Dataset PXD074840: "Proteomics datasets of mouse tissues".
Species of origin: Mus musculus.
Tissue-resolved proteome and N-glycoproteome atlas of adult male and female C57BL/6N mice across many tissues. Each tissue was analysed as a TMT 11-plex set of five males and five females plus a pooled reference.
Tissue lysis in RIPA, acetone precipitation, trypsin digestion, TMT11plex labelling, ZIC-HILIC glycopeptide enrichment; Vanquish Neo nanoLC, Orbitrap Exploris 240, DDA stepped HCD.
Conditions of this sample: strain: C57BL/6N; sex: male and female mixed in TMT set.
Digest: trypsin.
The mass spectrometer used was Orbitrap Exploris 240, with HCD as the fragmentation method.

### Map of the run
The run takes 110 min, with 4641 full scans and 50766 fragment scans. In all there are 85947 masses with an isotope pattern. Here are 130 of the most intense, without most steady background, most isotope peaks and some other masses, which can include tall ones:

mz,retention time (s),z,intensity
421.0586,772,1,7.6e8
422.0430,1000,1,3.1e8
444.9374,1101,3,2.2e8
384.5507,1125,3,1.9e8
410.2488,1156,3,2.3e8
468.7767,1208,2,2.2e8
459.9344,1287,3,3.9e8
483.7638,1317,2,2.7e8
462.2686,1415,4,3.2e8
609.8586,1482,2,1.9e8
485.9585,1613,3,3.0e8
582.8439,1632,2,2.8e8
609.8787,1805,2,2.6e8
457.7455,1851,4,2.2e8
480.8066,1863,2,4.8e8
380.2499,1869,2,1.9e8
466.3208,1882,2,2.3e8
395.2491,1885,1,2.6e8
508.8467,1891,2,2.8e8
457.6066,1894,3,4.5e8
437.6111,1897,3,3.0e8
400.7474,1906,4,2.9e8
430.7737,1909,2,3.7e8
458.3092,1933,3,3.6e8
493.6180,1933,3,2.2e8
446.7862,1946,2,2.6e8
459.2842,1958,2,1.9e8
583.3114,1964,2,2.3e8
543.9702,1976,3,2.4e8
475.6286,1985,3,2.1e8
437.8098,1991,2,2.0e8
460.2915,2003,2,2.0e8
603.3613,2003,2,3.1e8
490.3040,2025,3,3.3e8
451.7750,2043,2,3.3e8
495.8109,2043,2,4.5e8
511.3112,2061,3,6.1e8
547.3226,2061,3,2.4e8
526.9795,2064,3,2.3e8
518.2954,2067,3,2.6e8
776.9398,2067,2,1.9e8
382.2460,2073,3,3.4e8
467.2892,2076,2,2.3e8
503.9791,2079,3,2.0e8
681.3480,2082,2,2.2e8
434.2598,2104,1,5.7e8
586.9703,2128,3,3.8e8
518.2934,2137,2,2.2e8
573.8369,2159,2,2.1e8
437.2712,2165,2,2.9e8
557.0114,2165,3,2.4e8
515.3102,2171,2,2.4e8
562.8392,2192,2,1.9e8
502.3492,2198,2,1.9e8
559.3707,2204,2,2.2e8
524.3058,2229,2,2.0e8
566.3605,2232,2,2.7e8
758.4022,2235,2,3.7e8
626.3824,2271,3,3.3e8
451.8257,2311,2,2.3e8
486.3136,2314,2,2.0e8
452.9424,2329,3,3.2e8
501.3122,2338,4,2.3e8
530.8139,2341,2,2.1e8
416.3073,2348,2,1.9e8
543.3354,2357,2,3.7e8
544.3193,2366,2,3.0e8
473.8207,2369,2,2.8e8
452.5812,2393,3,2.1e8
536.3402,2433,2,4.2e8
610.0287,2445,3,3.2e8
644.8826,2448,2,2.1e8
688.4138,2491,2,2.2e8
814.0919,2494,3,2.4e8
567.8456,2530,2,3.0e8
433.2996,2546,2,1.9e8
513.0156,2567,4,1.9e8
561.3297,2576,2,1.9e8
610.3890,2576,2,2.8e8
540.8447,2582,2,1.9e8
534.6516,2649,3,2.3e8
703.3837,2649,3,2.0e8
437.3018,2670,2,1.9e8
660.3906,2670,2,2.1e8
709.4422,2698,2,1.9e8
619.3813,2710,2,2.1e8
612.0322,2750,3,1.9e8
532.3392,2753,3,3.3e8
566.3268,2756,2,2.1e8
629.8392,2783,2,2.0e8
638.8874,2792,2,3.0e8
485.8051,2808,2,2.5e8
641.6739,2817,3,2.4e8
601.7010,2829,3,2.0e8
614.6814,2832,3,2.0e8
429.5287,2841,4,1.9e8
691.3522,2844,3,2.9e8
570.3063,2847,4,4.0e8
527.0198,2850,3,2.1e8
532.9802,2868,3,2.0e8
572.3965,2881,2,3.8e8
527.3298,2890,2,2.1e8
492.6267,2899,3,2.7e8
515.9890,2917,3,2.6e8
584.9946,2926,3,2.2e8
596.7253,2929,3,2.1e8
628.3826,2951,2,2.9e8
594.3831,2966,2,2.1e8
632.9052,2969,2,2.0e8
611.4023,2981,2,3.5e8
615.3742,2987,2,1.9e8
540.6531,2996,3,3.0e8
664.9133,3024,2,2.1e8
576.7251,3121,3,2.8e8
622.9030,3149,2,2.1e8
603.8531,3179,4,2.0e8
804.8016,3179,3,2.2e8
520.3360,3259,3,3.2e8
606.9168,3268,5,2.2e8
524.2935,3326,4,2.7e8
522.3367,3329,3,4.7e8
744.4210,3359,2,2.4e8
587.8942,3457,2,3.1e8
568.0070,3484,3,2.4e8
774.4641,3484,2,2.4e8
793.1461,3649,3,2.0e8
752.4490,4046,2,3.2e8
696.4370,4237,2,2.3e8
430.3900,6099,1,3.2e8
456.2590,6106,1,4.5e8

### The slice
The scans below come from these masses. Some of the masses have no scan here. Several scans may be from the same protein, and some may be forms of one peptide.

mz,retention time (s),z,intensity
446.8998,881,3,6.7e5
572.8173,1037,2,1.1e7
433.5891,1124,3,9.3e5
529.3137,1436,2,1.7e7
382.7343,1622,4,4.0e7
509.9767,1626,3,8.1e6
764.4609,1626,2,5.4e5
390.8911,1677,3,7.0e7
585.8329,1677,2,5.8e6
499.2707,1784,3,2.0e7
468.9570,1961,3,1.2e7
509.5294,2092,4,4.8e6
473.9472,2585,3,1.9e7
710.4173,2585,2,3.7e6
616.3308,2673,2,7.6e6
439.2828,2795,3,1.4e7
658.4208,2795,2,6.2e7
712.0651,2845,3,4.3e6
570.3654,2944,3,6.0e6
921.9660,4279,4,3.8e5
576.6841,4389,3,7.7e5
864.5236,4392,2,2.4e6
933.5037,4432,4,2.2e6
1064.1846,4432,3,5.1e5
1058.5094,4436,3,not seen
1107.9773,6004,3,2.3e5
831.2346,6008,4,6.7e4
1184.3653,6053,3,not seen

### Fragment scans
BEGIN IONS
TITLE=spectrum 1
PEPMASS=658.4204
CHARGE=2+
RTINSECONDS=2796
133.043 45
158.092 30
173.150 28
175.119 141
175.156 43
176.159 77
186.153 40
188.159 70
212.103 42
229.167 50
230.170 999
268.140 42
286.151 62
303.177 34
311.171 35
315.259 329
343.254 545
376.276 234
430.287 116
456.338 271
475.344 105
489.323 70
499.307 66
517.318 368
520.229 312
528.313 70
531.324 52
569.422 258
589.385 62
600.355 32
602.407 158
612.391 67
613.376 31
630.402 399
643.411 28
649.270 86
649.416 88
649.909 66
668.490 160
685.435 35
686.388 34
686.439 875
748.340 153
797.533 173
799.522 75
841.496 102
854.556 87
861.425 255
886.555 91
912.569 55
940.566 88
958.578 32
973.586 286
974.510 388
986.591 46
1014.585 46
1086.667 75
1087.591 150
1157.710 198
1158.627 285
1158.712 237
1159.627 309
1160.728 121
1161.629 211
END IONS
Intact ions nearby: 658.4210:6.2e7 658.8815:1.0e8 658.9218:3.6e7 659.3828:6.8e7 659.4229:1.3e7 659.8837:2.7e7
Identified fragments: 230.170 is whole tag; 311.171 is internal PNV; 315.259 is a1; 343.254 is b1; 376.276 is y1; 430.287 is b2; 475.344 is y2; 489.323 is a3; 499.307 is b3-H2O; 517.318 is b3; 589.385 is y3; 602.407 is a4; 612.391 is b4-H2O; 630.402 is b4; 649.416 is p-H2O²⁺; 649.909 is p-NH3²⁺; 686.439 is y4; 799.522 is y5; 841.496 is b6; 886.555 is y6; 912.569 is a7; 940.566 is b7; 973.586 is y7
Matches:
1) (tmt)-ISSLPNVK(tmt)	confident, 99%
Protein: Glutathione S-transferase A2 (Gsta2, P10648) (or a close relative)
Probable co-eluting peptide: (tmt)-LIIVEGC(cam)QR (2+, m/z 658.88): 175.119 is y1; 303.177 is y2; 456.338 is b2; 520.229 is y4; 569.422 is b3; 649.270 is y5; 668.490 is b4; 748.340 is y6; 797.533 is b5; 854.556 is b6; 861.425 is y7; 974.510 is y8; 1014.585 is b7

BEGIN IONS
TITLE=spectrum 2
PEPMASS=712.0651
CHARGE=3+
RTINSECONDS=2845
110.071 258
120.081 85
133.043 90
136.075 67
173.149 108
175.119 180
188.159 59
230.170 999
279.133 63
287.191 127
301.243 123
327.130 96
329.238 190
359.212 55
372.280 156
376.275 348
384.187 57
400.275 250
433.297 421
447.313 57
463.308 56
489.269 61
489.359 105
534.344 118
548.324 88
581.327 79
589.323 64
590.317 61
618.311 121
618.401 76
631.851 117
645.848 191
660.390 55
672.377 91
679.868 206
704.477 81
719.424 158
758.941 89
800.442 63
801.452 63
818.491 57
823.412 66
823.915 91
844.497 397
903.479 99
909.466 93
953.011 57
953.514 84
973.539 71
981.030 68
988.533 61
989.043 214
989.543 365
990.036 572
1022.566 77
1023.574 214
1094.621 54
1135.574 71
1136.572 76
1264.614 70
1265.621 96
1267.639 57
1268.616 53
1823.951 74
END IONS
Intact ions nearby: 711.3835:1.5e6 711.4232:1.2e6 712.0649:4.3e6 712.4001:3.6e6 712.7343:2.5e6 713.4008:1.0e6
Identified fragments: 133.043 is imm(C(cam)); 230.170 is whole tag; 301.243 is a1; 329.238 is b1; 376.275 is y1; 489.269 is b2; 489.359 is y2; 581.327 is b5²⁺; 590.317 is a3; 618.311 is b3; 618.401 is y3; 645.848 is b6²⁺; 758.941 is y8²⁺; 823.412 is b9²⁺; 823.915 is b9²⁺ isotope; 844.497 is y5; 903.479 is y10²⁺; 973.539 is y6
Matches:
1) (tmt)-VC(cam)EWK(tmt)EPEELK(tmt)	confident, 99%
Protein: Cysteine sulfinic acid decarboxylase (Csad, Q9DBE0)

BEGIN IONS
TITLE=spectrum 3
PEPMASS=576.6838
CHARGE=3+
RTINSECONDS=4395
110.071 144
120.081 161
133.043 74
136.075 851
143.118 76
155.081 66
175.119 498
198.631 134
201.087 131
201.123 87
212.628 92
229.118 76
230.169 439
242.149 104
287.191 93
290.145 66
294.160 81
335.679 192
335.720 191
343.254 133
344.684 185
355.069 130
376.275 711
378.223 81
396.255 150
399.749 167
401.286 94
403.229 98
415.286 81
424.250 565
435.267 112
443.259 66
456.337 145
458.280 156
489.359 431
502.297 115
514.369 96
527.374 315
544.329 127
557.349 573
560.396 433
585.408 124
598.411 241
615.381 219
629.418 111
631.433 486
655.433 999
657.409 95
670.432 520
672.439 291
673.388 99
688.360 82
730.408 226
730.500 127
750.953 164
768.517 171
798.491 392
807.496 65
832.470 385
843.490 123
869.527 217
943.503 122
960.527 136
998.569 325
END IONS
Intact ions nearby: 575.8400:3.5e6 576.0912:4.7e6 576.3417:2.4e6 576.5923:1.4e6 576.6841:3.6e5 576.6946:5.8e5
Identified fragments: 133.043 is imm(C(cam)); 175.119 is y1; 230.169 is whole tag; 242.149 is internal AGL; 343.254 is b1; 401.286 is y3; 456.337 is b2; 514.369 is y4; 527.374 is b3; 585.408 is y5; 598.411 is b4; 655.433 is b5; 672.439 is y6; 768.517 is b6; 832.470 is y7; 943.503 is y8-NH3; 960.527 is y8
Matches:
1) (tmt)-LLAAGLQC(cam)SALLLR	confident, 99%
Protein: Cysteine sulfinic acid decarboxylase (Csad, Q9DBE0)
Probable co-eluting peptide: (tmt)-IDVLQAEVAALK(tmt) (3+, m/z 576.69): 376.275 is y1; 458.280 is b2; 489.359 is y2; 557.349 is b3; 560.396 is y3; 631.433 is y4; 670.432 is b4; 730.500 is y5; 798.491 is b5; 869.527 is b6; 998.569 is b7

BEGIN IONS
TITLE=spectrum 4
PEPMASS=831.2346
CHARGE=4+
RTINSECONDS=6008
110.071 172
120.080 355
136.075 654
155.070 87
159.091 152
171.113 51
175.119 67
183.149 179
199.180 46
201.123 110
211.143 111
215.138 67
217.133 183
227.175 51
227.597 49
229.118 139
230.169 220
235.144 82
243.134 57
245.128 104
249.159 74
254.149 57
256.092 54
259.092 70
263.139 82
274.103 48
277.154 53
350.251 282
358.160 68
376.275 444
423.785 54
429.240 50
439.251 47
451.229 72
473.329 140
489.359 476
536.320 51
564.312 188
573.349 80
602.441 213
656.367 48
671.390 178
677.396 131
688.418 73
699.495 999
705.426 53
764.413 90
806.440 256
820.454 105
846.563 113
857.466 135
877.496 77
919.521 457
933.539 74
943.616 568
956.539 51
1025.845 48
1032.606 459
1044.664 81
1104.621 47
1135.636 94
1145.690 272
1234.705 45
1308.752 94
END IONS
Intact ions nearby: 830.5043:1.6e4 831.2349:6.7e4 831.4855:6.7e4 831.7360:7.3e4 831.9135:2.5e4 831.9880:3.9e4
Identified fragments: 110.071 is imm(H); 120.080 is imm(F); 136.075 is imm(Y); 183.149 is internal PL-CO; 199.180 is internal LL-CO; 201.123 is internal SL; 211.143 is internal PL; 215.138 is internal LT; 217.133 is internal PF-CO; 227.175 is internal LL; 229.118 is internal VE; 230.169 is whole tag; 235.144 is internal YV-CO; 243.134 is internal LE; 245.128 is internal PF; 249.159 is internal LY-CO; 256.092 is internal DAS-H2O; 259.092 is internal EE; 263.139 is internal YV; 274.103 is internal DAS; 277.154 is internal LY; 350.251 is y4²⁺; 358.160 is internal VEE; 376.275 is y1; 423.785 is y5²⁺; 451.229 is b4; 489.359 is y2; 536.320 is a5; 564.312 is b5; 573.349 is b10²⁺; 602.441 is y3; 677.396 is b6; 699.495 is y4; 806.440 is b7; 846.563 is y5; 919.521 is b8; 943.616 is y6; 1032.606 is b9; 1044.664 is y7; 1145.690 is b10; 1308.752 is b11
Matches:
1) VDVHLLELLLYVEELDASLLTPFPLLK(tmt)	confident, 99%
Protein: Glutathione S-transferase A2 (Gsta2, P10648)

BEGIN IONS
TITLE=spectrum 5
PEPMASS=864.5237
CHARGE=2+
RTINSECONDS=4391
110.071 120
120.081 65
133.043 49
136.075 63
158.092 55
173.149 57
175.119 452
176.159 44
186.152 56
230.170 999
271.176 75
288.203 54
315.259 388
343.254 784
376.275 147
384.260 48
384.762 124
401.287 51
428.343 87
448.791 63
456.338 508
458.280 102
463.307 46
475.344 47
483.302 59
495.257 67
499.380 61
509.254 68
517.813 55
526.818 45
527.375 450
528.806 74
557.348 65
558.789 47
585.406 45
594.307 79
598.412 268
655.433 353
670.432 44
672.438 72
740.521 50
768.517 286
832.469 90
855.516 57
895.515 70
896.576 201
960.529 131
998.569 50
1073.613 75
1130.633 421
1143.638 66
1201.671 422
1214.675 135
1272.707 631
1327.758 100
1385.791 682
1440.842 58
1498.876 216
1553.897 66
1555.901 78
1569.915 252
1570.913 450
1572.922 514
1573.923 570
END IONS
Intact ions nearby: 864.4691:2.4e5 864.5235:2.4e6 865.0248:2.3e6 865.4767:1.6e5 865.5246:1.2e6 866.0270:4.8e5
The same neutral mass as scan 3, in a different charge state and at about the same time. The peaks in common include scan 3's b5, b6, y1, y3, y5, y6, y7 and y8.
Identified fragments: 133.043 is imm(C(cam)); 158.092 is y1-NH3; 175.119 is y1; 230.170 is whole tag; 271.176 is y2-NH3; 288.203 is y2; 315.259 is a1; 343.254 is b1; 384.260 is y3-NH3; 401.287 is y3; 428.343 is a2; 456.338 is b2; 499.380 is a3; 527.375 is b3; 585.406 is y5; 598.412 is b4; 655.433 is b5; 672.438 is y6; 740.521 is a6; 768.517 is b6; 832.469 is y7; 855.516 is p-H2O²⁺; 896.576 is b7; 960.529 is y8; 1073.613 is y9; 1130.633 is y10; 1143.638 is b9; 1201.671 is y11; 1214.675 is b10; 1272.707 is y12; 1327.758 is b11; 1385.791 is y13; 1440.842 is b12
Matches:
1) (tmt)-LLAAGLQC(cam)SALLLR	confident, 99%
Protein: Cysteine sulfinic acid decarboxylase (Csad, Q9DBE0)

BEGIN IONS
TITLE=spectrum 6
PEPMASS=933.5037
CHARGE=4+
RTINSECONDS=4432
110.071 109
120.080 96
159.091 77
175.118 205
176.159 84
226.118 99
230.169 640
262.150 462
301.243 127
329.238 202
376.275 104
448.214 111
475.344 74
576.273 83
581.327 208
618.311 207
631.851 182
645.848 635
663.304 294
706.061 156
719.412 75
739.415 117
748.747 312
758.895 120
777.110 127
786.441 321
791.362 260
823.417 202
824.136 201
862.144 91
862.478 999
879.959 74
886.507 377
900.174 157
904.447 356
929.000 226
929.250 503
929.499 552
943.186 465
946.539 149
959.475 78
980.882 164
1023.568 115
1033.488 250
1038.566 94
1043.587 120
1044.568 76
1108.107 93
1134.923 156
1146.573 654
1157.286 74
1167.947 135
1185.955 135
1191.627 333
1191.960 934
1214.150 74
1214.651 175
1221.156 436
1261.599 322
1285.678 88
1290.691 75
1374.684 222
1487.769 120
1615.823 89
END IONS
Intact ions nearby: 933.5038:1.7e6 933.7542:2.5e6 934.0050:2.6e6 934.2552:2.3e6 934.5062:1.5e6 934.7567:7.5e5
Against scan 2, this peptide measures about 1596.81 Da heavier. Recurring here: scan 2's b1, b3, b5²⁺, b6²⁺ and b9²⁺.
Identified fragments: 159.091 is imm(W); 175.118 is y1; 230.169 is whole tag; 262.150 is y2; 301.243 is a1; 329.238 is b1; 448.214 is y4; 576.273 is y5; 581.327 is b5²⁺; 618.311 is b3; 645.848 is b6²⁺; 663.304 is y6; 706.061 is b11³⁺; 748.747 is b12³⁺; 758.895 is b8²⁺; 786.441 is b13³⁺; 791.362 is y7; 823.417 is b9²⁺; 824.136 is b14³⁺; 862.478 is b15³⁺; 879.959 is b10²⁺; 900.174 is b16³⁺; 904.447 is y8; 929.000 is p-H2O⁴⁺; 929.250 is p-NH3⁴⁺; 929.499 is p-NH3⁴⁺ isotope; 943.186 is b17³⁺; 980.882 is b18³⁺; 1023.568 is b19³⁺; 1033.488 is y9; 1038.566 is y22³⁺; 1043.587 is y16²⁺; 1108.107 is y17²⁺; 1134.923 is y24³⁺; 1146.573 is y10; 1157.286 is b23³⁺; 1221.156 is y19²⁺; 1261.599 is y11; 1285.678 is y20²⁺; 1290.691 is b6; 1374.684 is y12; 1487.769 is y13; 1615.823 is y14
Matches:
1) (tmt)-VC(cam)EWK(tmt)EPEELK(tmt)QLLDLELQSQGESR	confident, 99%
Protein: Cysteine sulfinic acid decarboxylase (Csad, Q9DBE0)

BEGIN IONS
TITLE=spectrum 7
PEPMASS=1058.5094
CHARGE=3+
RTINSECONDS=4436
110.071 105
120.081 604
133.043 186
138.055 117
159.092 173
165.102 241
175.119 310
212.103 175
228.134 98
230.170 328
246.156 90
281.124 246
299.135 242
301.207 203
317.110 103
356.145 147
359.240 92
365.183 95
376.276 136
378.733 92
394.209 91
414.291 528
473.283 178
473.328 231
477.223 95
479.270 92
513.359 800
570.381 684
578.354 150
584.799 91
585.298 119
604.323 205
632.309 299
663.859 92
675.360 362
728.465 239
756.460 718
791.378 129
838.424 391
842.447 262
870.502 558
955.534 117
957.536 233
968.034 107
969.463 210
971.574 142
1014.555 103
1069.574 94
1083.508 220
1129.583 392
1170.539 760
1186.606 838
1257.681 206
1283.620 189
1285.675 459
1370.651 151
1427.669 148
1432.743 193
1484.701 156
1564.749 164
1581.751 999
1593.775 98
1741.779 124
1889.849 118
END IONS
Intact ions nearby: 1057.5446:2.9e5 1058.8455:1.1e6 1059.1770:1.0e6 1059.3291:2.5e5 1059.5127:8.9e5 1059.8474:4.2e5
Identified fragments: 120.081 is imm(F); 133.043 is imm(C(cam)); 159.092 is imm(W); 175.119 is y1; 212.103 is internal PGG; 228.134 is internal NL; 230.170 is whole tag; 246.156 is y2; 299.135 is internal PGGS; 301.207 is b1; 317.110 is internal SGDG; 359.240 is y3; 414.291 is b2; 473.283 is y4; 513.359 is b3; 570.381 is b4; 604.323 is y5; 675.360 is y6; 728.465 is a5; 756.460 is b5; 791.378 is y15²⁺; 838.424 is y7; 870.502 is b6; 957.536 is b7; 969.463 is y8; 1014.555 is b8; 1083.508 is y9; 1129.583 is b9; 1170.539 is y10; 1186.606 is b10; 1257.681 is a11; 1283.620 is y11; 1285.675 is b11; 1370.651 is y12; 1427.669 is y13; 1432.743 is b12; 1484.701 is y14; 1581.751 is y15; 1741.779 is y16
Matches:
1) (tmt)-ALVGWNSGDGVFC(cam)PGGSISNMYAMNLAR	confident, 99%
Protein: Cysteine sulfinic acid decarboxylase (Csad, Q9DBE0)

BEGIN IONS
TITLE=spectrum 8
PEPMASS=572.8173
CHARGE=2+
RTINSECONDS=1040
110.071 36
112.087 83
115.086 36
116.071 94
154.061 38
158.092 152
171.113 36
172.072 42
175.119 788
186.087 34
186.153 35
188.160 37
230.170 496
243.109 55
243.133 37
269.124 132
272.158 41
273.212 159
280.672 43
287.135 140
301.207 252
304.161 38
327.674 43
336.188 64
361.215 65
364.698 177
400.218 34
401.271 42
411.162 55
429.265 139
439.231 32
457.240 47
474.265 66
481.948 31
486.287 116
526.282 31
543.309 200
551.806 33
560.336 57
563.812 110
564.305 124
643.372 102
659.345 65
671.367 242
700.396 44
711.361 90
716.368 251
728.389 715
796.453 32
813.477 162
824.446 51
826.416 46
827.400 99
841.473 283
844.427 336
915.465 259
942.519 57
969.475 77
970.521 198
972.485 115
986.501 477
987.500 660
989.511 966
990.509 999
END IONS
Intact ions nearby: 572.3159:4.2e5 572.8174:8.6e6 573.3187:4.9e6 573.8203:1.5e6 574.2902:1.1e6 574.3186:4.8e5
Identified fragments: 112.087 is imm(R-NH3); 158.092 is y1-NH3; 171.113 is internal GL; 175.119 is y1; 186.087 is internal QG; 230.170 is whole tag; 243.109 is internal QGG; 243.133 is internal LE; 273.212 is a1; 287.135 is y2-NH3; 301.207 is b1; 304.161 is y2; 400.218 is y3-NH3; 401.271 is a2; 429.265 is b2; 457.240 is y4-NH3; 474.265 is y4; 486.287 is b3; 526.282 is b4-NH3; 543.309 is b4; 563.812 is p-H2O²⁺; 564.305 is p-NH3²⁺; 643.372 is a5; 659.345 is y6; 671.367 is b5; 700.396 is a6; 711.361 is b6-NH3; 716.368 is y7; 728.389 is b6; 813.477 is a7; 824.446 is b7-NH3; 826.416 is y8-H2O; 827.400 is y8-NH3; 841.473 is b7; 844.427 is y8; 942.519 is a8; 970.521 is b8
Matches:
1) (tmt)-AQGGQGLER	confident, 99%
Protein: Cysteine sulfinic acid decarboxylase (Csad, Q9DBE0)

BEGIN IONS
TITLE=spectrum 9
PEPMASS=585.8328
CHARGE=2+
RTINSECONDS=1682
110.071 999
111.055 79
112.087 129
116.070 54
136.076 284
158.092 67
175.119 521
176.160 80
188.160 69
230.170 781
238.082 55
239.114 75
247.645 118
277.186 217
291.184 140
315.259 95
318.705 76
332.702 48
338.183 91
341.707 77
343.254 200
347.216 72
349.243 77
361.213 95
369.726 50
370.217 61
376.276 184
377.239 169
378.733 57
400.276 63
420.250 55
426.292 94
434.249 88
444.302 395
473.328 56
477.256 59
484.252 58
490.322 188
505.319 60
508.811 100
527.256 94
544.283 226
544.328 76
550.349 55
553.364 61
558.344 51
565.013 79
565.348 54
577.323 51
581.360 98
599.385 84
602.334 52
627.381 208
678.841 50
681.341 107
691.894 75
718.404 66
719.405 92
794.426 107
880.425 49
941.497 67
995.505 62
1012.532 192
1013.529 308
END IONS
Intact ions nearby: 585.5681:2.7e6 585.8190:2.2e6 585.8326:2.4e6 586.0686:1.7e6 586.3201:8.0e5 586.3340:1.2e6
Identified fragments: 110.071 is imm(H); 112.087 is imm(R-NH3); 158.092 is y1-NH3; 175.119 is y1; 230.170 is whole tag; 349.243 is a1; 377.239 is b1; 490.322 is b2; 527.256 is y5-NH3; 544.283 is y5; 577.323 is p-NH3²⁺; 599.385 is a3; 627.381 is b3; 681.341 is y6; 794.426 is y7
Matches:
1) (tmt)-FLHPGSQR	probable, 95%
Protein: Glutathione S-transferase A2 (Gsta2, P10648)

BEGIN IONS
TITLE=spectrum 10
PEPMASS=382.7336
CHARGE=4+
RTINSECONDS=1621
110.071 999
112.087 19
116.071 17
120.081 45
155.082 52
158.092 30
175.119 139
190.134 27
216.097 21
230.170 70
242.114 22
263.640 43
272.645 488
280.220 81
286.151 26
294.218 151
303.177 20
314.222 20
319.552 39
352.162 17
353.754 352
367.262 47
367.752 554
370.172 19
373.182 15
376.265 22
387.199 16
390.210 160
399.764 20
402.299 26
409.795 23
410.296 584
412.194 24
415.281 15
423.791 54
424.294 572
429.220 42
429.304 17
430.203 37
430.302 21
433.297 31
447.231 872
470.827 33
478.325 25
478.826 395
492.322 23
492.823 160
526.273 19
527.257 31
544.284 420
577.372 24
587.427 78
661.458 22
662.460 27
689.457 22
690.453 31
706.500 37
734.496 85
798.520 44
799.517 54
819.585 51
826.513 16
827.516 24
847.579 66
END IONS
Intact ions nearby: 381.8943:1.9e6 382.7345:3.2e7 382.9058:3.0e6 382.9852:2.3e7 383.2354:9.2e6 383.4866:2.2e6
Against scan 9, the neutral mass is about 357.25 Da heavier. Shared peaks include that scan's y1 and y5. Moved by the same mass: scan 9's b1 to 734.496 (b2 here), b2 to 847.579 (b3 here).
Identified fragments: 110.071 is imm(H); 112.087 is imm(R-NH3); 120.081 is imm(F); 155.082 is internal PG; 158.092 is y1-NH3; 175.119 is y1; 216.097 is internal SQ; 230.170 is whole tag; 242.114 is internal PGS; 263.640 is y5-H2O²⁺; 272.645 is y5²⁺; 286.151 is y2-NH3; 294.218 is b1²⁺; 303.177 is y2; 367.752 is b2²⁺; 370.172 is internal PGSQ; 373.182 is y3-NH3; 390.210 is y3; 424.294 is b3²⁺; 429.220 is y4-H2O; 430.203 is y4-NH3; 447.231 is y4; 492.823 is b4²⁺; 526.273 is y5-H2O; 527.257 is y5-NH3; 544.284 is y5; 587.427 is b1; 706.500 is a2; 734.496 is b2; 819.585 is a3; 847.579 is b3
Matches:
1) (tmt)-K(tmt)FLHPGSQR	confident, 99%
Protein: Glutathione S-transferase A2 (Gsta2, P10648)

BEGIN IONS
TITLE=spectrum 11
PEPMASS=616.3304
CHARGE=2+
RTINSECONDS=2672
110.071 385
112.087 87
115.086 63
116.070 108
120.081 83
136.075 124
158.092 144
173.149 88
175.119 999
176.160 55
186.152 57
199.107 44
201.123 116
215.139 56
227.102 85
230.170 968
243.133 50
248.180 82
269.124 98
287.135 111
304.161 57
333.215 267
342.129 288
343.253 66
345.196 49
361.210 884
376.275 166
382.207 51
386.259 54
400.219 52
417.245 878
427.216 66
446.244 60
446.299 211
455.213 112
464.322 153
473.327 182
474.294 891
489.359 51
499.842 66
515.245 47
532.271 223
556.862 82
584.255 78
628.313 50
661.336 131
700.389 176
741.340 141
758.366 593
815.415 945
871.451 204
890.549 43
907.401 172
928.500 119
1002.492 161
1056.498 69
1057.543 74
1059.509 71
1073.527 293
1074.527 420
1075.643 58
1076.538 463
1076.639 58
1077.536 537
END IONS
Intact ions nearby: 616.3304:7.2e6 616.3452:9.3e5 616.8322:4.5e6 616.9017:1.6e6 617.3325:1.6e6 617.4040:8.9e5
Identified fragments: 112.087 is imm(R-NH3); 158.092 is y1-NH3; 175.119 is y1; 199.107 is internal PE-CO; 215.139 is internal LE-CO; 227.102 is internal PE; 230.170 is whole tag; 243.133 is internal LE; 287.135 is y2-NH3; 304.161 is y2; 333.215 is a1; 342.129 is internal PED; 361.210 is b1; 400.219 is y3-NH3; 417.245 is y3; 446.299 is a2; 455.213 is internal IPED; 474.294 is b2; 515.245 is y4-NH3; 532.271 is y4; 584.255 is internal PEDLE; 700.389 is b4; 741.340 is y6-NH3; 758.366 is y6; 815.415 is b5; 871.451 is y7; 928.500 is b6; 1057.543 is b7
Matches:
1) (tmt)-MIPEDLER	confident, 99%
Protein: Cysteine sulfinic acid decarboxylase (Csad, Q9DBE0)

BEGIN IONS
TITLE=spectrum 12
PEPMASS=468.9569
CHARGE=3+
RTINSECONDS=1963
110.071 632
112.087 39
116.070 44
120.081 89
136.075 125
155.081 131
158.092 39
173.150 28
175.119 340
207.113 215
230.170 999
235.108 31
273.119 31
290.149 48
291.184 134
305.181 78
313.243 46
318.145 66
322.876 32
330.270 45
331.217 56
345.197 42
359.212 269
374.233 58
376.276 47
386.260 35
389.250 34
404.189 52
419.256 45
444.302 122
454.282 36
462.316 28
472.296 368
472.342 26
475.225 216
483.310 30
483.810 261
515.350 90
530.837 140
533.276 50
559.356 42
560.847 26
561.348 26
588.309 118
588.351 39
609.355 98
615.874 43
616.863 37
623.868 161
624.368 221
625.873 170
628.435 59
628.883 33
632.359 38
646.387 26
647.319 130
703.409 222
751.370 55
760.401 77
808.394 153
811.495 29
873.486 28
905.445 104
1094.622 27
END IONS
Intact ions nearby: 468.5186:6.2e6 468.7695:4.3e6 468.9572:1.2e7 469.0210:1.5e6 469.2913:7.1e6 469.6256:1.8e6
Identified fragments: 112.087 is imm(R-NH3); 158.092 is y1-NH3; 175.119 is y1; 230.170 is whole tag; 345.197 is b1; 515.350 is y2-NH3; 530.837 is y7²⁺; 533.276 is b3; 615.874 is b7²⁺; 628.435 is y3-NH3; 647.319 is b4; 760.401 is b5; 873.486 is b6
Matches:
1) (tmt)-DTSNLLK(tmt)R	probable, 90%
Protein: Cysteine sulfinic acid decarboxylase (Csad, Q9DBE0)
Probable co-eluting peptide: (tmt)-EIHK(tmt)PGYLANDR (4+, m/z 468.52): 404.189 is y3; 472.296 is b2; 475.225 is y4; 588.309 is y5; 609.355 is b3; 751.370 is y6; 808.394 is y7; 905.445 is y8

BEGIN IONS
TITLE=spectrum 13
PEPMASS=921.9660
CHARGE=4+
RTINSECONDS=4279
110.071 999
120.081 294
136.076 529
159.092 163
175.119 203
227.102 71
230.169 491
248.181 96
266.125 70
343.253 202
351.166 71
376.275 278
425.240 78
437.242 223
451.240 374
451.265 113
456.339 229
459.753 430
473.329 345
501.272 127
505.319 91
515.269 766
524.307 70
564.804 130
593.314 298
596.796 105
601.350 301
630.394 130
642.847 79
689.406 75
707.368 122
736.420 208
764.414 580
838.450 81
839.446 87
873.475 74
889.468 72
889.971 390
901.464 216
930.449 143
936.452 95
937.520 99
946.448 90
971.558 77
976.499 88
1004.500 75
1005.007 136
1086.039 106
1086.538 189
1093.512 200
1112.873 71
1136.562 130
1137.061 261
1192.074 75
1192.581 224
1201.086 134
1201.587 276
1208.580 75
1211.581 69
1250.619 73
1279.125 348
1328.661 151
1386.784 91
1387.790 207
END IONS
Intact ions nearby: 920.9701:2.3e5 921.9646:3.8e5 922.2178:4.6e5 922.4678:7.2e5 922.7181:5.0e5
Identified fragments: 110.071 is imm(H); 120.081 is imm(F); 136.076 is imm(Y); 159.092 is imm(W); 175.119 is y1; 230.169 is whole tag; 266.125 is internal HQ; 451.240 is b6²⁺; 451.265 is y8²⁺; 515.269 is b7²⁺; 564.804 is b8²⁺; 593.314 is b9²⁺; 601.350 is b4; 630.394 is y6; 642.847 is b10²⁺; 707.368 is b11²⁺; 736.420 is a5; 764.414 is b5; 873.475 is a6; 901.464 is b6; 1004.500 is y18²⁺; 1005.007 is y18²⁺ isotope; 1086.039 is y19²⁺; 1086.538 is y19²⁺ isotope; 1136.562 is y20²⁺; 1137.061 is y20²⁺ isotope; 1192.074 is y21-H2O²⁺; 1201.086 is y21²⁺; 1201.587 is y21²⁺ isotope; 1250.619 is y22²⁺; 1279.125 is y23²⁺; 1328.661 is y24²⁺
Matches:
1) (tmt)-SQVGYHQVGVETYGGGIWSTWFDRDLTLAGR	probable, 90%
Protein: Aspartyl aminopeptidase (Dnpep, Q9Z2W0)

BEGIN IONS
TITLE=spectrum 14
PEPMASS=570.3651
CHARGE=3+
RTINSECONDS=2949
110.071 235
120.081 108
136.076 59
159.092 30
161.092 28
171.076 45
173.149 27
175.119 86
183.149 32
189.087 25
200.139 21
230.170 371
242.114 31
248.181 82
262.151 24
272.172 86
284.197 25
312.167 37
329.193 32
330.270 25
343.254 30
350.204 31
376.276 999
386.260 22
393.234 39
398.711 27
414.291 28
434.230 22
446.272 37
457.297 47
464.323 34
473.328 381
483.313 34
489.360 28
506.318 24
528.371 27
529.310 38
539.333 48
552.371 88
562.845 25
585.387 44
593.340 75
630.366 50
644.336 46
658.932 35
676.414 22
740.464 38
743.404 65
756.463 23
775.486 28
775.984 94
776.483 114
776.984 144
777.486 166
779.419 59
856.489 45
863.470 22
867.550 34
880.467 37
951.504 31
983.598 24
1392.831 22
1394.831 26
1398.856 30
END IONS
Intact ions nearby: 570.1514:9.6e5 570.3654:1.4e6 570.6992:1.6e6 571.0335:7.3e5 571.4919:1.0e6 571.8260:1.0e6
Identified fragments: 136.076 is imm(Y); 230.170 is whole tag; 376.276 is y1; 393.234 is b1; 506.318 is b2; 658.932 is y7²⁺; 863.470 is b5
Matches:
1) (tmt)-YLVEEIK(tmt)K(tmt)	probable, 95%
Protein: Cysteine sulfinic acid decarboxylase (Csad, Q9DBE0)

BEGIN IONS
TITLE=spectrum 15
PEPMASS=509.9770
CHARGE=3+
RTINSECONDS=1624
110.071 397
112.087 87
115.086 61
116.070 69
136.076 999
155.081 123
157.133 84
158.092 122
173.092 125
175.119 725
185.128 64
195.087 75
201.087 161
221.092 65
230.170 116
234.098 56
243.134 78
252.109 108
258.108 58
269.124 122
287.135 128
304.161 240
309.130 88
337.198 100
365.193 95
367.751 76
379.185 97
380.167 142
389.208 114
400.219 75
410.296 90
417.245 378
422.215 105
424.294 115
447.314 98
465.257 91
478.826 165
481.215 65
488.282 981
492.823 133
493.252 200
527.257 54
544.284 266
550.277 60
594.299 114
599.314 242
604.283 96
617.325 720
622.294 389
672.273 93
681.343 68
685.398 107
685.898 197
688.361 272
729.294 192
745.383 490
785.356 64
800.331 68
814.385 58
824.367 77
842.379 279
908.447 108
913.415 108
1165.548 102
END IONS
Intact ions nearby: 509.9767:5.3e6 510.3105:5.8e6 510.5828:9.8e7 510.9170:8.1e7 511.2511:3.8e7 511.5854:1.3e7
Same neutral mass as scan 10, in a different charge state and at about the same time. Recurring here: scan 10's b2²⁺, b3²⁺, b4²⁺, y1 and y5.
Identified fragments: 110.071 is imm(H); 112.087 is imm(R-NH3); 158.092 is y1-NH3; 175.119 is y1; 230.170 is whole tag; 367.751 is b2²⁺; 424.294 is b3²⁺; 492.823 is b4²⁺; 527.257 is y5-NH3; 544.284 is y5; 681.343 is y6
Matches:
1) (tmt)-K(tmt)FLHPGSQR	confident, 99%
Protein: Glutathione S-transferase A2 (Gsta2, P10648)

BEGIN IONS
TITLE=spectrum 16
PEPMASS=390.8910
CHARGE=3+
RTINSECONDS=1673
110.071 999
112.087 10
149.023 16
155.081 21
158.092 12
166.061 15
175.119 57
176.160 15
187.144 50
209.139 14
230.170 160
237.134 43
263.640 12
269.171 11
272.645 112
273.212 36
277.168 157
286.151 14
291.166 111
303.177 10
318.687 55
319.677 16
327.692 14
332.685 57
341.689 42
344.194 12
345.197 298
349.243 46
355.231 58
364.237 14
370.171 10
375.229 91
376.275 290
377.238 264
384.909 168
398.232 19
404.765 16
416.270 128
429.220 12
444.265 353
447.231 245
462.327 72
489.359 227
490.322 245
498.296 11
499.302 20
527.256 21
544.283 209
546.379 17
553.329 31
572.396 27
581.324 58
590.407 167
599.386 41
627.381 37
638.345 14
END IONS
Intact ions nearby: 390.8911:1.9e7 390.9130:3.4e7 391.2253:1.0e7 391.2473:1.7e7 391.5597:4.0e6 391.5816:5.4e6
The same neutral mass as scan 9, at another charge and at about the same time. The peaks in common include that scan's b1, b2, b3, y1 and y5.
Identified fragments: 110.071 is imm(H); 112.087 is imm(R-NH3); 155.081 is internal PG; 158.092 is y1-NH3; 175.119 is y1; 230.170 is whole tag; 263.640 is y5-H2O²⁺; 272.645 is y5²⁺; 286.151 is y2-NH3; 303.177 is y2; 349.243 is a1; 370.171 is internal PGSQ; 377.238 is b1; 429.220 is y4-H2O; 447.231 is y4; 462.327 is a2; 490.322 is b2; 527.256 is y5-NH3; 544.283 is y5; 599.386 is a3; 627.381 is b3
Matches:
1) (tmt)-FLHPGSQR	confident, 99%
Protein: Glutathione S-transferase A2 (Gsta2, P10648)

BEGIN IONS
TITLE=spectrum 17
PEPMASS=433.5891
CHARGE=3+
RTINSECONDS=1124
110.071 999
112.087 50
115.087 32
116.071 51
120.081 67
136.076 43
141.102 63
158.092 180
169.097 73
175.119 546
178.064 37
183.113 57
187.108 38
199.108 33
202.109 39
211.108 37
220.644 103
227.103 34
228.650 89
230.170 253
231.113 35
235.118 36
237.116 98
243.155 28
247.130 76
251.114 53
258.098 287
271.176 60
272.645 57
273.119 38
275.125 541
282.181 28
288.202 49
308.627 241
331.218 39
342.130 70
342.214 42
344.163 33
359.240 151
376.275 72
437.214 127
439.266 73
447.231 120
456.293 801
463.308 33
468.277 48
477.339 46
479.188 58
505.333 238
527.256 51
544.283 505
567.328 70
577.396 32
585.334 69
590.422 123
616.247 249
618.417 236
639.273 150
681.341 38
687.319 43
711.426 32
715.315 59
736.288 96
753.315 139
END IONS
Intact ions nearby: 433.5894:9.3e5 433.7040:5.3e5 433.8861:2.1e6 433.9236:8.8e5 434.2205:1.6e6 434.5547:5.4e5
Against scan 10, the neutral mass is about 229.16 Da lighter. Shared peaks include scan 10's y1, y4, y5 and y5²⁺. Moved by the same mass: scan 10's b2 to 505.333, b3 to 618.417.
Identified fragments: 110.071 is imm(H); 112.087 is imm(R-NH3); 120.081 is imm(F); 158.092 is y1-NH3; 175.119 is y1; 230.170 is whole tag; 272.645 is y5²⁺; 273.119 is internal GSQ; 447.231 is y4; 477.339 is a2; 505.333 is b2; 527.256 is y5-NH3; 544.283 is y5; 590.422 is a3; 618.417 is b3; 681.341 is y6
Matches:
1) K(tmt)FLHPGSQR	likely, 75%
Protein: Glutathione S-transferase A2 (Gsta2, P10648), if the peptide is right

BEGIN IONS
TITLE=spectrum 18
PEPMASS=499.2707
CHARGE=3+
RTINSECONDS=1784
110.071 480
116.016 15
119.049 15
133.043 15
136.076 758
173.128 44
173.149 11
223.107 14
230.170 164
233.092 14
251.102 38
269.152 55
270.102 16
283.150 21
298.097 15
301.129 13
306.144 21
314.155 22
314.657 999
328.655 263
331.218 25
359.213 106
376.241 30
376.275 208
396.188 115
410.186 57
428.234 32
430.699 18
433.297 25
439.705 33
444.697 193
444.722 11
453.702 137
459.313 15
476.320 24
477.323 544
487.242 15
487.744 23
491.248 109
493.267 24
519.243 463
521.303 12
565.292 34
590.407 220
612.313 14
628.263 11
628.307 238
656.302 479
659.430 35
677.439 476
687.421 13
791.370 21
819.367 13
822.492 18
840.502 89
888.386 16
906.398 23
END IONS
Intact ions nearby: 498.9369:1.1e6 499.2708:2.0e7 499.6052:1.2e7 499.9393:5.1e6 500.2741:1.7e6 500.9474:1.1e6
Identified fragments: 110.071 is imm(H); 133.043 is imm(C(cam)); 136.076 is imm(Y); 223.107 is internal YS-CO; 230.170 is whole tag; 233.092 is internal YS-H2O; 251.102 is internal YS; 270.102 is internal C(cam)H-CO; 298.097 is internal C(cam)H; 301.129 is internal HY; 328.655 is b3²⁺; 331.218 is a1; 359.213 is b1; 376.275 is y1; 410.186 is b4²⁺; 444.697 is b5-H2O²⁺; 453.702 is b5²⁺; 459.313 is y2-H2O; 477.323 is y2; 491.248 is a2; 493.267 is p-H2O³⁺; 519.243 is b2; 590.407 is y3; 628.307 is a3; 656.302 is b3; 659.430 is y4-H2O; 677.439 is y4; 791.370 is a4; 819.367 is b4; 822.492 is y5-H2O; 840.502 is y5; 888.386 is b5-H2O; 906.398 is b5
Matches:
1) (tmt)-EC(cam)HYSITK(tmt)	confident, 99%
Protein: Cysteine sulfinic acid decarboxylase (Csad, Q9DBE0)

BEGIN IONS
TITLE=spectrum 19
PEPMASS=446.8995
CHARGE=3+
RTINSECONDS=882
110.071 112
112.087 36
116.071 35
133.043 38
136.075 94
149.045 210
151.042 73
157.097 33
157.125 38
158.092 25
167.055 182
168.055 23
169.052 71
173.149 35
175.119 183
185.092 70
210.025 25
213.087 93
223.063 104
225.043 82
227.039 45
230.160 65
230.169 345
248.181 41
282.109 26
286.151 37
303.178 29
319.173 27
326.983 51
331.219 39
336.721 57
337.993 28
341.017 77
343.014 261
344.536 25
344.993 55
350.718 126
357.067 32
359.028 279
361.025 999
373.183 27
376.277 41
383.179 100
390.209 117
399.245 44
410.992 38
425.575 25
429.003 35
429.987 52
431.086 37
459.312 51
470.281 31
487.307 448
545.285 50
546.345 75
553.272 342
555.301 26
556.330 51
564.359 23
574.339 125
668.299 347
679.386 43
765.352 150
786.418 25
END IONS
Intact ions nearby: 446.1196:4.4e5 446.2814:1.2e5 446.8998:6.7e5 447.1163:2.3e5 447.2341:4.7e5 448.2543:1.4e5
Identified fragments: 112.087 is imm(R-NH3); 136.075 is imm(Y); 158.092 is y1-NH3; 175.119 is y1; 230.169 is whole tag; 286.151 is y2-NH3; 303.178 is y2; 373.183 is y3-NH3; 383.179 is y6²⁺; 390.209 is y3; 459.312 is a2; 470.281 is b2-NH3; 487.307 is b2; 546.345 is a3; 553.272 is y4; 556.330 is b3-H2O; 574.339 is b3; 668.299 is y5; 765.352 is y6; 786.418 is b5
Matches:
1) K(tmt)ESPDYSQR	probable, 95%
Protein: Cysteine sulfinic acid decarboxylase (Csad, Q9DBE0)

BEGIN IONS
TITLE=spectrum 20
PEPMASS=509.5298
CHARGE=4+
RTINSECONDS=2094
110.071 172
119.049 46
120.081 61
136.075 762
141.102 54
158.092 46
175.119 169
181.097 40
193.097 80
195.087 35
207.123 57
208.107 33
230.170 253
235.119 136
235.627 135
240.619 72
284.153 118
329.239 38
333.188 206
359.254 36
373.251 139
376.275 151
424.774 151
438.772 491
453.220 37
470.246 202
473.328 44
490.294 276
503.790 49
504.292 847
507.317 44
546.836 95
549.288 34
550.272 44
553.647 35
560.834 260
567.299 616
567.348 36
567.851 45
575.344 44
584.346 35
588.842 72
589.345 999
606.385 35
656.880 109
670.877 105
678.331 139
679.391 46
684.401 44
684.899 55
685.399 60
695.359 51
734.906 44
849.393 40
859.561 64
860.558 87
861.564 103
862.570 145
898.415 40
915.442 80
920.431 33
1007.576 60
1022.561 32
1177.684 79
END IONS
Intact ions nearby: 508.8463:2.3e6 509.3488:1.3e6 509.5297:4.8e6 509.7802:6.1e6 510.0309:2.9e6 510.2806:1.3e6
Identified fragments: 110.071 is imm(H); 136.075 is imm(Y); 158.092 is y1-NH3; 175.119 is y1; 195.087 is internal HG; 207.123 is internal PH-CO; 230.170 is whole tag; 235.119 is internal PH; 235.627 is y4²⁺; 284.153 is y5²⁺; 333.188 is y3; 373.251 is b3²⁺; 438.772 is b4²⁺; 453.220 is y4-NH3; 470.246 is y4; 504.292 is b5²⁺; 549.288 is y5-H2O; 550.272 is y5-NH3; 560.834 is b6²⁺; 567.299 is y5; 589.345 is b7²⁺; 670.877 is b8²⁺; 678.331 is y6-NH3; 695.359 is y6; 734.906 is b9²⁺; 898.415 is y8-NH3; 915.442 is y8; 1007.576 is b5; 1177.684 is b7
Matches:
1) (tmt)-K(tmt)GTMMIGYQPHGTR	confident, 99%
Protein: Cysteine sulfinic acid decarboxylase (Csad, Q9DBE0)

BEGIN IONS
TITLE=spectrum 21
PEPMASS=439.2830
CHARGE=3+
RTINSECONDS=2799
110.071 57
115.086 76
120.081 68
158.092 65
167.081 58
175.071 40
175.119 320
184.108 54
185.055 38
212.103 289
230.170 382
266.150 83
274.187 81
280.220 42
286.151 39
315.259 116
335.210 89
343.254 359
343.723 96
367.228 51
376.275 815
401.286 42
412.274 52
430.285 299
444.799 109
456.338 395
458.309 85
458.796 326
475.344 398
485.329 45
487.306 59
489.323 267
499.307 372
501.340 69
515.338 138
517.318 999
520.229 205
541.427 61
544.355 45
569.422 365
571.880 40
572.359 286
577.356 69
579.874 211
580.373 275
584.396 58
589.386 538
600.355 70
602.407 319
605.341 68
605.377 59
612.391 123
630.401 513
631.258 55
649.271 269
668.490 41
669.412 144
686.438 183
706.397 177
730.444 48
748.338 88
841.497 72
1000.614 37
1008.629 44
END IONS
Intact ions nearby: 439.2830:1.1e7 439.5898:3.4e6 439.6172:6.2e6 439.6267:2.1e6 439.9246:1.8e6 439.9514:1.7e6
The same neutral mass as scan 1, in a different charge state and at about the same time. Shared peaks include that scan's b2, b3, b4, b6, y1, y2, y3 and y4.
Identified fragments: 175.071 is internal SS; 184.108 is internal PN-CO; 212.103 is internal PN; 230.170 is whole tag; 315.259 is a1; 335.210 is y4-NH3²⁺; 343.254 is b1; 343.723 is y4²⁺; 376.275 is y1; 412.274 is b2-H2O; 430.285 is b2; 475.344 is y2; 489.323 is a3; 499.307 is b3-H2O; 517.318 is b3; 572.359 is y3-NH3; 589.386 is y3; 602.407 is a4; 612.391 is b4-H2O; 630.401 is b4; 669.412 is y4-NH3; 686.438 is y4; 841.497 is b6
Matches:
1) (tmt)-ISSLPNVK(tmt)	confident, 99%
Protein: Glutathione S-transferase A2 (Gsta2, P10648) (or a close relative)
Probable co-eluting peptide: (tmt)-LIIVEGC(cam)QR (3+, m/z 439.59): 175.119 is y1; 456.338 is b2; 520.229 is y4; 569.422 is b3; 649.271 is y5; 668.490 is b4; 748.338 is y6

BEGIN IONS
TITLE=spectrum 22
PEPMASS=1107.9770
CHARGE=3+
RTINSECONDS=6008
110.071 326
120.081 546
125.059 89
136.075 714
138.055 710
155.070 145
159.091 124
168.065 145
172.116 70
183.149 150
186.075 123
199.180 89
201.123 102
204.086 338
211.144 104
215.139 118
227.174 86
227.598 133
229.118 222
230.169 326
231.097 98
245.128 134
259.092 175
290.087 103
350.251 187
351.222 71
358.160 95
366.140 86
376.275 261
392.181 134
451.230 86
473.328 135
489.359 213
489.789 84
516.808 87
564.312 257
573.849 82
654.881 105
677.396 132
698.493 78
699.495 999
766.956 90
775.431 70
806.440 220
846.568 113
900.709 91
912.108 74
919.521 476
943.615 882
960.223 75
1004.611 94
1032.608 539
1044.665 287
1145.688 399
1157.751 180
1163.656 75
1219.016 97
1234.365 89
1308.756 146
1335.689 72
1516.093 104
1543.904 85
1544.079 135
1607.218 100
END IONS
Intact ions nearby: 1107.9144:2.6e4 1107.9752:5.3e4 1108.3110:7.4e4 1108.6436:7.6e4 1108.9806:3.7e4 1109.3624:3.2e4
Same neutral mass as scan 4, in a different charge state and at about the same time. Recurring here: scan 4's b11, y1, y2, y4, y4²⁺, y5, y6 and y7.
Identified fragments: 110.071 is imm(H); 120.081 is imm(F); 136.075 is imm(Y); 183.149 is internal PL-CO; 199.180 is internal LL-CO; 201.123 is internal SL; 211.144 is internal PL; 215.139 is internal LT; 227.174 is internal LL; 229.118 is internal VE; 230.169 is whole tag; 231.097 is internal EE-CO; 245.128 is internal PF; 259.092 is internal EE; 350.251 is y4²⁺; 358.160 is internal VEE; 376.275 is y1; 392.181 is internal YVE; 451.230 is b4; 489.359 is y2; 516.808 is b9²⁺; 564.312 is b5; 654.881 is b11²⁺; 677.396 is b6; 699.495 is y4; 806.440 is b7; 846.568 is y5; 919.521 is b8; 943.615 is y6; 1004.611 is a9; 1032.608 is b9; 1044.665 is y7; 1145.688 is b10; 1157.751 is y8; 1308.756 is b11
Matches:
1) VDVHLLELLLYVEELDASLLTPFPLLK(tmt)	confident, 99%
Protein: Glutathione S-transferase A2 (Gsta2, P10648)

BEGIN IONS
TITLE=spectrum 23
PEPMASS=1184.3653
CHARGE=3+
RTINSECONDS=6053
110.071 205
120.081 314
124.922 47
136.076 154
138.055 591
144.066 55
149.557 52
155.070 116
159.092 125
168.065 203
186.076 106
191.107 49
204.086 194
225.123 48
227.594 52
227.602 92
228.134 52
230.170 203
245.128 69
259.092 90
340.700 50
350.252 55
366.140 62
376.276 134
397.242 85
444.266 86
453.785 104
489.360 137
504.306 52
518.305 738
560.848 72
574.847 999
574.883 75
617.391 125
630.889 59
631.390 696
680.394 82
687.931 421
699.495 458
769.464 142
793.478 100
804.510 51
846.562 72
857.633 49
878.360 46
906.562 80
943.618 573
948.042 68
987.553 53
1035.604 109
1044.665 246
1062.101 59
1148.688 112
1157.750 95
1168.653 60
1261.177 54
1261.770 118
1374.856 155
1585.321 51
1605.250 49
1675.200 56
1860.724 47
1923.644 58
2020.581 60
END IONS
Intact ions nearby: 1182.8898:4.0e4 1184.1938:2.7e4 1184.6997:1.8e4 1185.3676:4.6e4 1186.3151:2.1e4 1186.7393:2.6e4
Against scan 4, the neutral mass is about 229.16 Da heavier. Recurring here: scan 4's y1, y2, y4, y4²⁺, y5, y6 and y7. Moved by the same mass: scan 4's b4 to 680.394, b5 to 793.478, b6 to 906.562, b7 to 1035.604, b8 to 1148.688.
Identified fragments: 110.071 is imm(H); 120.081 is imm(F); 136.076 is imm(Y); 230.170 is whole tag; 245.128 is internal PF; 259.092 is internal EE; 340.700 is b4²⁺; 350.252 is y4²⁺; 376.276 is y1; 397.242 is b5²⁺; 444.266 is b2; 453.785 is b6²⁺; 489.360 is y2; 518.305 is b7²⁺; 574.847 is b8²⁺; 631.390 is b9²⁺; 680.394 is b4; 687.931 is b10²⁺; 699.495 is y4; 769.464 is b11²⁺; 793.478 is b5; 846.562 is y5; 906.562 is b6; 943.618 is y6; 948.042 is b14²⁺; 1035.604 is b7; 1044.665 is y7; 1062.101 is b16²⁺; 1148.688 is b8; 1157.750 is y8; 1261.770 is b9; 1374.856 is b10
Matches:
1) (tmt)-VDVHLLELLLYVEELDASLLTPFPLLK(tmt)	confident, 99%
Protein: Glutathione S-transferase A2 (Gsta2, P10648)

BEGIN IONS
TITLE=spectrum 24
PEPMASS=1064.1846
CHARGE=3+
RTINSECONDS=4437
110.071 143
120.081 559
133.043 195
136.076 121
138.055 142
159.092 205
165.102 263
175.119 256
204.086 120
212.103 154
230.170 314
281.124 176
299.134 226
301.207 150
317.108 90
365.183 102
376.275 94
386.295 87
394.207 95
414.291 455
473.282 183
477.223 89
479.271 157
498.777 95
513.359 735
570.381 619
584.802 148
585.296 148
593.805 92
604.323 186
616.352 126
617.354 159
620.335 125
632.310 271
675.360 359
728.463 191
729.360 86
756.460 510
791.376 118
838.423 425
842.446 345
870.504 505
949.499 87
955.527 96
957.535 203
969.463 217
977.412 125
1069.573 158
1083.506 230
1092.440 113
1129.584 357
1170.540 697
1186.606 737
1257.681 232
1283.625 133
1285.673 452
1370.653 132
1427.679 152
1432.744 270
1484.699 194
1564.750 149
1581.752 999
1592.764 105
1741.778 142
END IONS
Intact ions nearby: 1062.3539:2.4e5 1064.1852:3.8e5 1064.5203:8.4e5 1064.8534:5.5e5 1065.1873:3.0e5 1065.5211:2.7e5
Identified fragments: 120.081 is imm(F); 133.043 is imm(C(cam)); 136.076 is imm(Y); 159.092 is imm(W); 175.119 is y1; 230.170 is whole tag; 301.207 is b1; 317.108 is internal SGDG; 386.295 is a2; 414.291 is b2; 473.282 is y4; 513.359 is b3; 570.381 is b4; 604.323 is y5; 675.360 is y6; 728.463 is a5; 756.460 is b5; 838.423 is y7; 870.504 is b6; 957.535 is b7; 969.463 is y8; 1083.506 is y9; 1129.584 is b9; 1170.540 is y10; 1186.606 is b10; 1257.681 is a11; 1283.625 is y11; 1285.673 is b11; 1370.653 is y12; 1427.679 is y13; 1432.744 is b12; 1484.699 is y14; 1592.764 is b13
Matches:
1) (tmt)-ALVGWNSGDGVFC(cam)P(ox)GGSISNMYAMNLAR isolated at M+1	probable, 90%
Protein: Cysteine sulfinic acid decarboxylase (Csad, Q9DBE0)

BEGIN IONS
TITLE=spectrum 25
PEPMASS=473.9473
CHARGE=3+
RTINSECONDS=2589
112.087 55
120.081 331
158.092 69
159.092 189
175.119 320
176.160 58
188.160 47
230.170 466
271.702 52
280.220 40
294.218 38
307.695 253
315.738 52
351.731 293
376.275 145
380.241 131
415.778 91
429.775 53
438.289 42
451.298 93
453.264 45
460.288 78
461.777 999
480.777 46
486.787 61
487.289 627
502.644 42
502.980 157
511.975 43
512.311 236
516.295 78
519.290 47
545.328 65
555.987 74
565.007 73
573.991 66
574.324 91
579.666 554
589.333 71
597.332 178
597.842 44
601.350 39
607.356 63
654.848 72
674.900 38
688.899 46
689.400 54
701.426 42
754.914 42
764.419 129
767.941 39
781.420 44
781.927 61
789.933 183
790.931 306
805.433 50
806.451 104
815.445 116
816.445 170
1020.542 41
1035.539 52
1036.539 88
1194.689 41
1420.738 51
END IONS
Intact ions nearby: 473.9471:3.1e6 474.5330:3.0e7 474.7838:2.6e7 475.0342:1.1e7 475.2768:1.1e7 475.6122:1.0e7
Identified fragments: 112.087 is imm(R-NH3); 120.081 is imm(F); 158.092 is y1-NH3; 175.119 is y1; 230.170 is whole tag; 307.695 is b3²⁺; 460.288 is y4; 480.777 is b6²⁺; 516.295 is b7²⁺; 607.356 is y5; 806.451 is y7
Matches:
1) (tmt)-RIDQAFALTR	confident, 99%
Protein: Cysteine sulfinic acid decarboxylase (Csad, Q9DBE0)

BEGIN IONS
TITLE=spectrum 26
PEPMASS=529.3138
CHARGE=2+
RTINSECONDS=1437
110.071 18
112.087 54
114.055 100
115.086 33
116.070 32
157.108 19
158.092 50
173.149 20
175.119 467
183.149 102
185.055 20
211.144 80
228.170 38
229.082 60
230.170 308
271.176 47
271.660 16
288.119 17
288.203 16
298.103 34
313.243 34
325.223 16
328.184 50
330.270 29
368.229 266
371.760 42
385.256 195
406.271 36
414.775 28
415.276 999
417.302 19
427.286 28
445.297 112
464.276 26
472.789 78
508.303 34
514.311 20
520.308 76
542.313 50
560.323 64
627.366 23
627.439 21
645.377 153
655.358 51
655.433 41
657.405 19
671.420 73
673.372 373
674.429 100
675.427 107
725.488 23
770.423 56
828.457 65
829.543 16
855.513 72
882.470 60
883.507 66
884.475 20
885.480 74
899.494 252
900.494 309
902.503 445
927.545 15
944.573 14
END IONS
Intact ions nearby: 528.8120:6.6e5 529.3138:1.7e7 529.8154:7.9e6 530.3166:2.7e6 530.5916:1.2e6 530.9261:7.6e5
Identified fragments: 112.087 is imm(R-NH3); 114.055 is b1; 157.108 is y1-H2O; 158.092 is y1-NH3; 175.119 is y1; 183.149 is internal PL-CO; 211.144 is internal PL; 229.082 is b2; 230.170 is whole tag; 271.176 is y2-NH3; 288.119 is a3; 288.203 is y2; 298.103 is b3-H2O; 328.184 is b4-H2O²⁺; 368.229 is y3-NH3; 371.760 is y4²⁺; 385.256 is y3; 406.271 is y5-H2O²⁺; 415.276 is y5²⁺; 417.302 is internal SK(tmt)-CO; 427.286 is internal SK(tmt)-H2O; 445.297 is internal SK(tmt); 464.276 is y6-NH3²⁺; 472.789 is y6²⁺; 520.308 is p-H2O²⁺; 542.313 is internal DSK(tmt)-H2O; 560.323 is internal DSK(tmt); 645.377 is a4; 655.358 is b4-H2O; 655.433 is internal SK(tmt)PL; 673.372 is b4; 725.488 is y4-NH3; 770.423 is b5; 829.543 is y5; 855.513 is a6; 883.507 is b6; 927.545 is y6-NH3; 944.573 is y6
Matches:
1) (ac)-ADSK(tmt)PLR	confident, 99%
Protein: Cysteine sulfinic acid decarboxylase (Csad, Q9DBE0)

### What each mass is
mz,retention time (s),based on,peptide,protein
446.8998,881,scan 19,K(tmt)ESPDYSQR,Csad
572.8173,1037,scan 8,(tmt)-AQGGQGLER,Csad
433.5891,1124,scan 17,K(tmt)FLHPGSQR (uncertain),"Gsta2, if the peptide is right"
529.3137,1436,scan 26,(ac)-ADSK(tmt)PLR,Csad
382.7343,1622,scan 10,(tmt)-K(tmt)FLHPGSQR,Gsta2
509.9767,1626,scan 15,(tmt)-K(tmt)FLHPGSQR,Gsta2
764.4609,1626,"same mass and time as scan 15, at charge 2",(tmt)-K(tmt)FLHPGSQR,Gsta2
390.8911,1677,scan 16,(tmt)-FLHPGSQR,Gsta2
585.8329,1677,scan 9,(tmt)-FLHPGSQR,Gsta2
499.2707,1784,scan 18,(tmt)-EC(cam)HYSITK(tmt),Csad
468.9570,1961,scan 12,(tmt)-DTSNLLK(tmt)R,Csad
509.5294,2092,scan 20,(tmt)-K(tmt)GTMMIGYQPHGTR,Csad
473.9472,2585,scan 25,(tmt)-RIDQAFALTR,Csad
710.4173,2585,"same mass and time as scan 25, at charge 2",(tmt)-RIDQAFALTR,Csad
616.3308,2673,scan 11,(tmt)-MIPEDLER,Csad
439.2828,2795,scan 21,(tmt)-ISSLPNVK(tmt),Gsta2 (or a close relative)
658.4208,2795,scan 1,(tmt)-ISSLPNVK(tmt),Gsta2 (or a close relative)
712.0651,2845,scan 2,(tmt)-VC(cam)EWK(tmt)EPEELK(tmt),Csad
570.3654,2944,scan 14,(tmt)-YLVEEIK(tmt)K(tmt),Csad
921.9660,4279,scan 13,(tmt)-SQVGYHQVGVETYGGGIWSTWFDRDLTLAGR,Dnpep
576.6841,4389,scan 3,(tmt)-LLAAGLQC(cam)SALLLR,Csad
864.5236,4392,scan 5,(tmt)-LLAAGLQC(cam)SALLLR,Csad
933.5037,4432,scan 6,(tmt)-VC(cam)EWK(tmt)EPEELK(tmt)QLLDLELQSQGESR,Csad
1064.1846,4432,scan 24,(tmt)-ALVGWNSGDGVFC(cam)P(ox)GGSISNMYAMNLAR isolated at M+1,Csad
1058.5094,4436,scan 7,(tmt)-ALVGWNSGDGVFC(cam)PGGSISNMYAMNLAR,Csad
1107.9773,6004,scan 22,VDVHLLELLLYVEELDASLLTPFPLLK(tmt),Gsta2
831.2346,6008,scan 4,VDVHLLELLLYVEELDASLLTPFPLLK(tmt),Gsta2
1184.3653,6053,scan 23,(tmt)-VDVHLLELLLYVEELDASLLTPFPLLK(tmt),Gsta2

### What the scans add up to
- Scans 1, 4, 9, 10, 15, 16, 21, 22 and 23: 4 peptides of Glutathione S-transferase A2 (Gsta2, P10648). These scans cover residues 156-182 and 188-204 of its 222 residues. 1 of the peptides could also come from a close relative. Scan 17 may belong here too.
- Scans 2, 3, 5, 6, 7, 8, 11, 12, 14, 18, 19, 20, 24, 25 and 26: 13 peptides of Cysteine sulfinic acid decarboxylase (Csad, Q9DBE0). These scans cover residues 2-8, 43-67, 137-164, 189-196, 219-226, 306-327, 371-397, 425-433 and 448-461 of its 493 residues.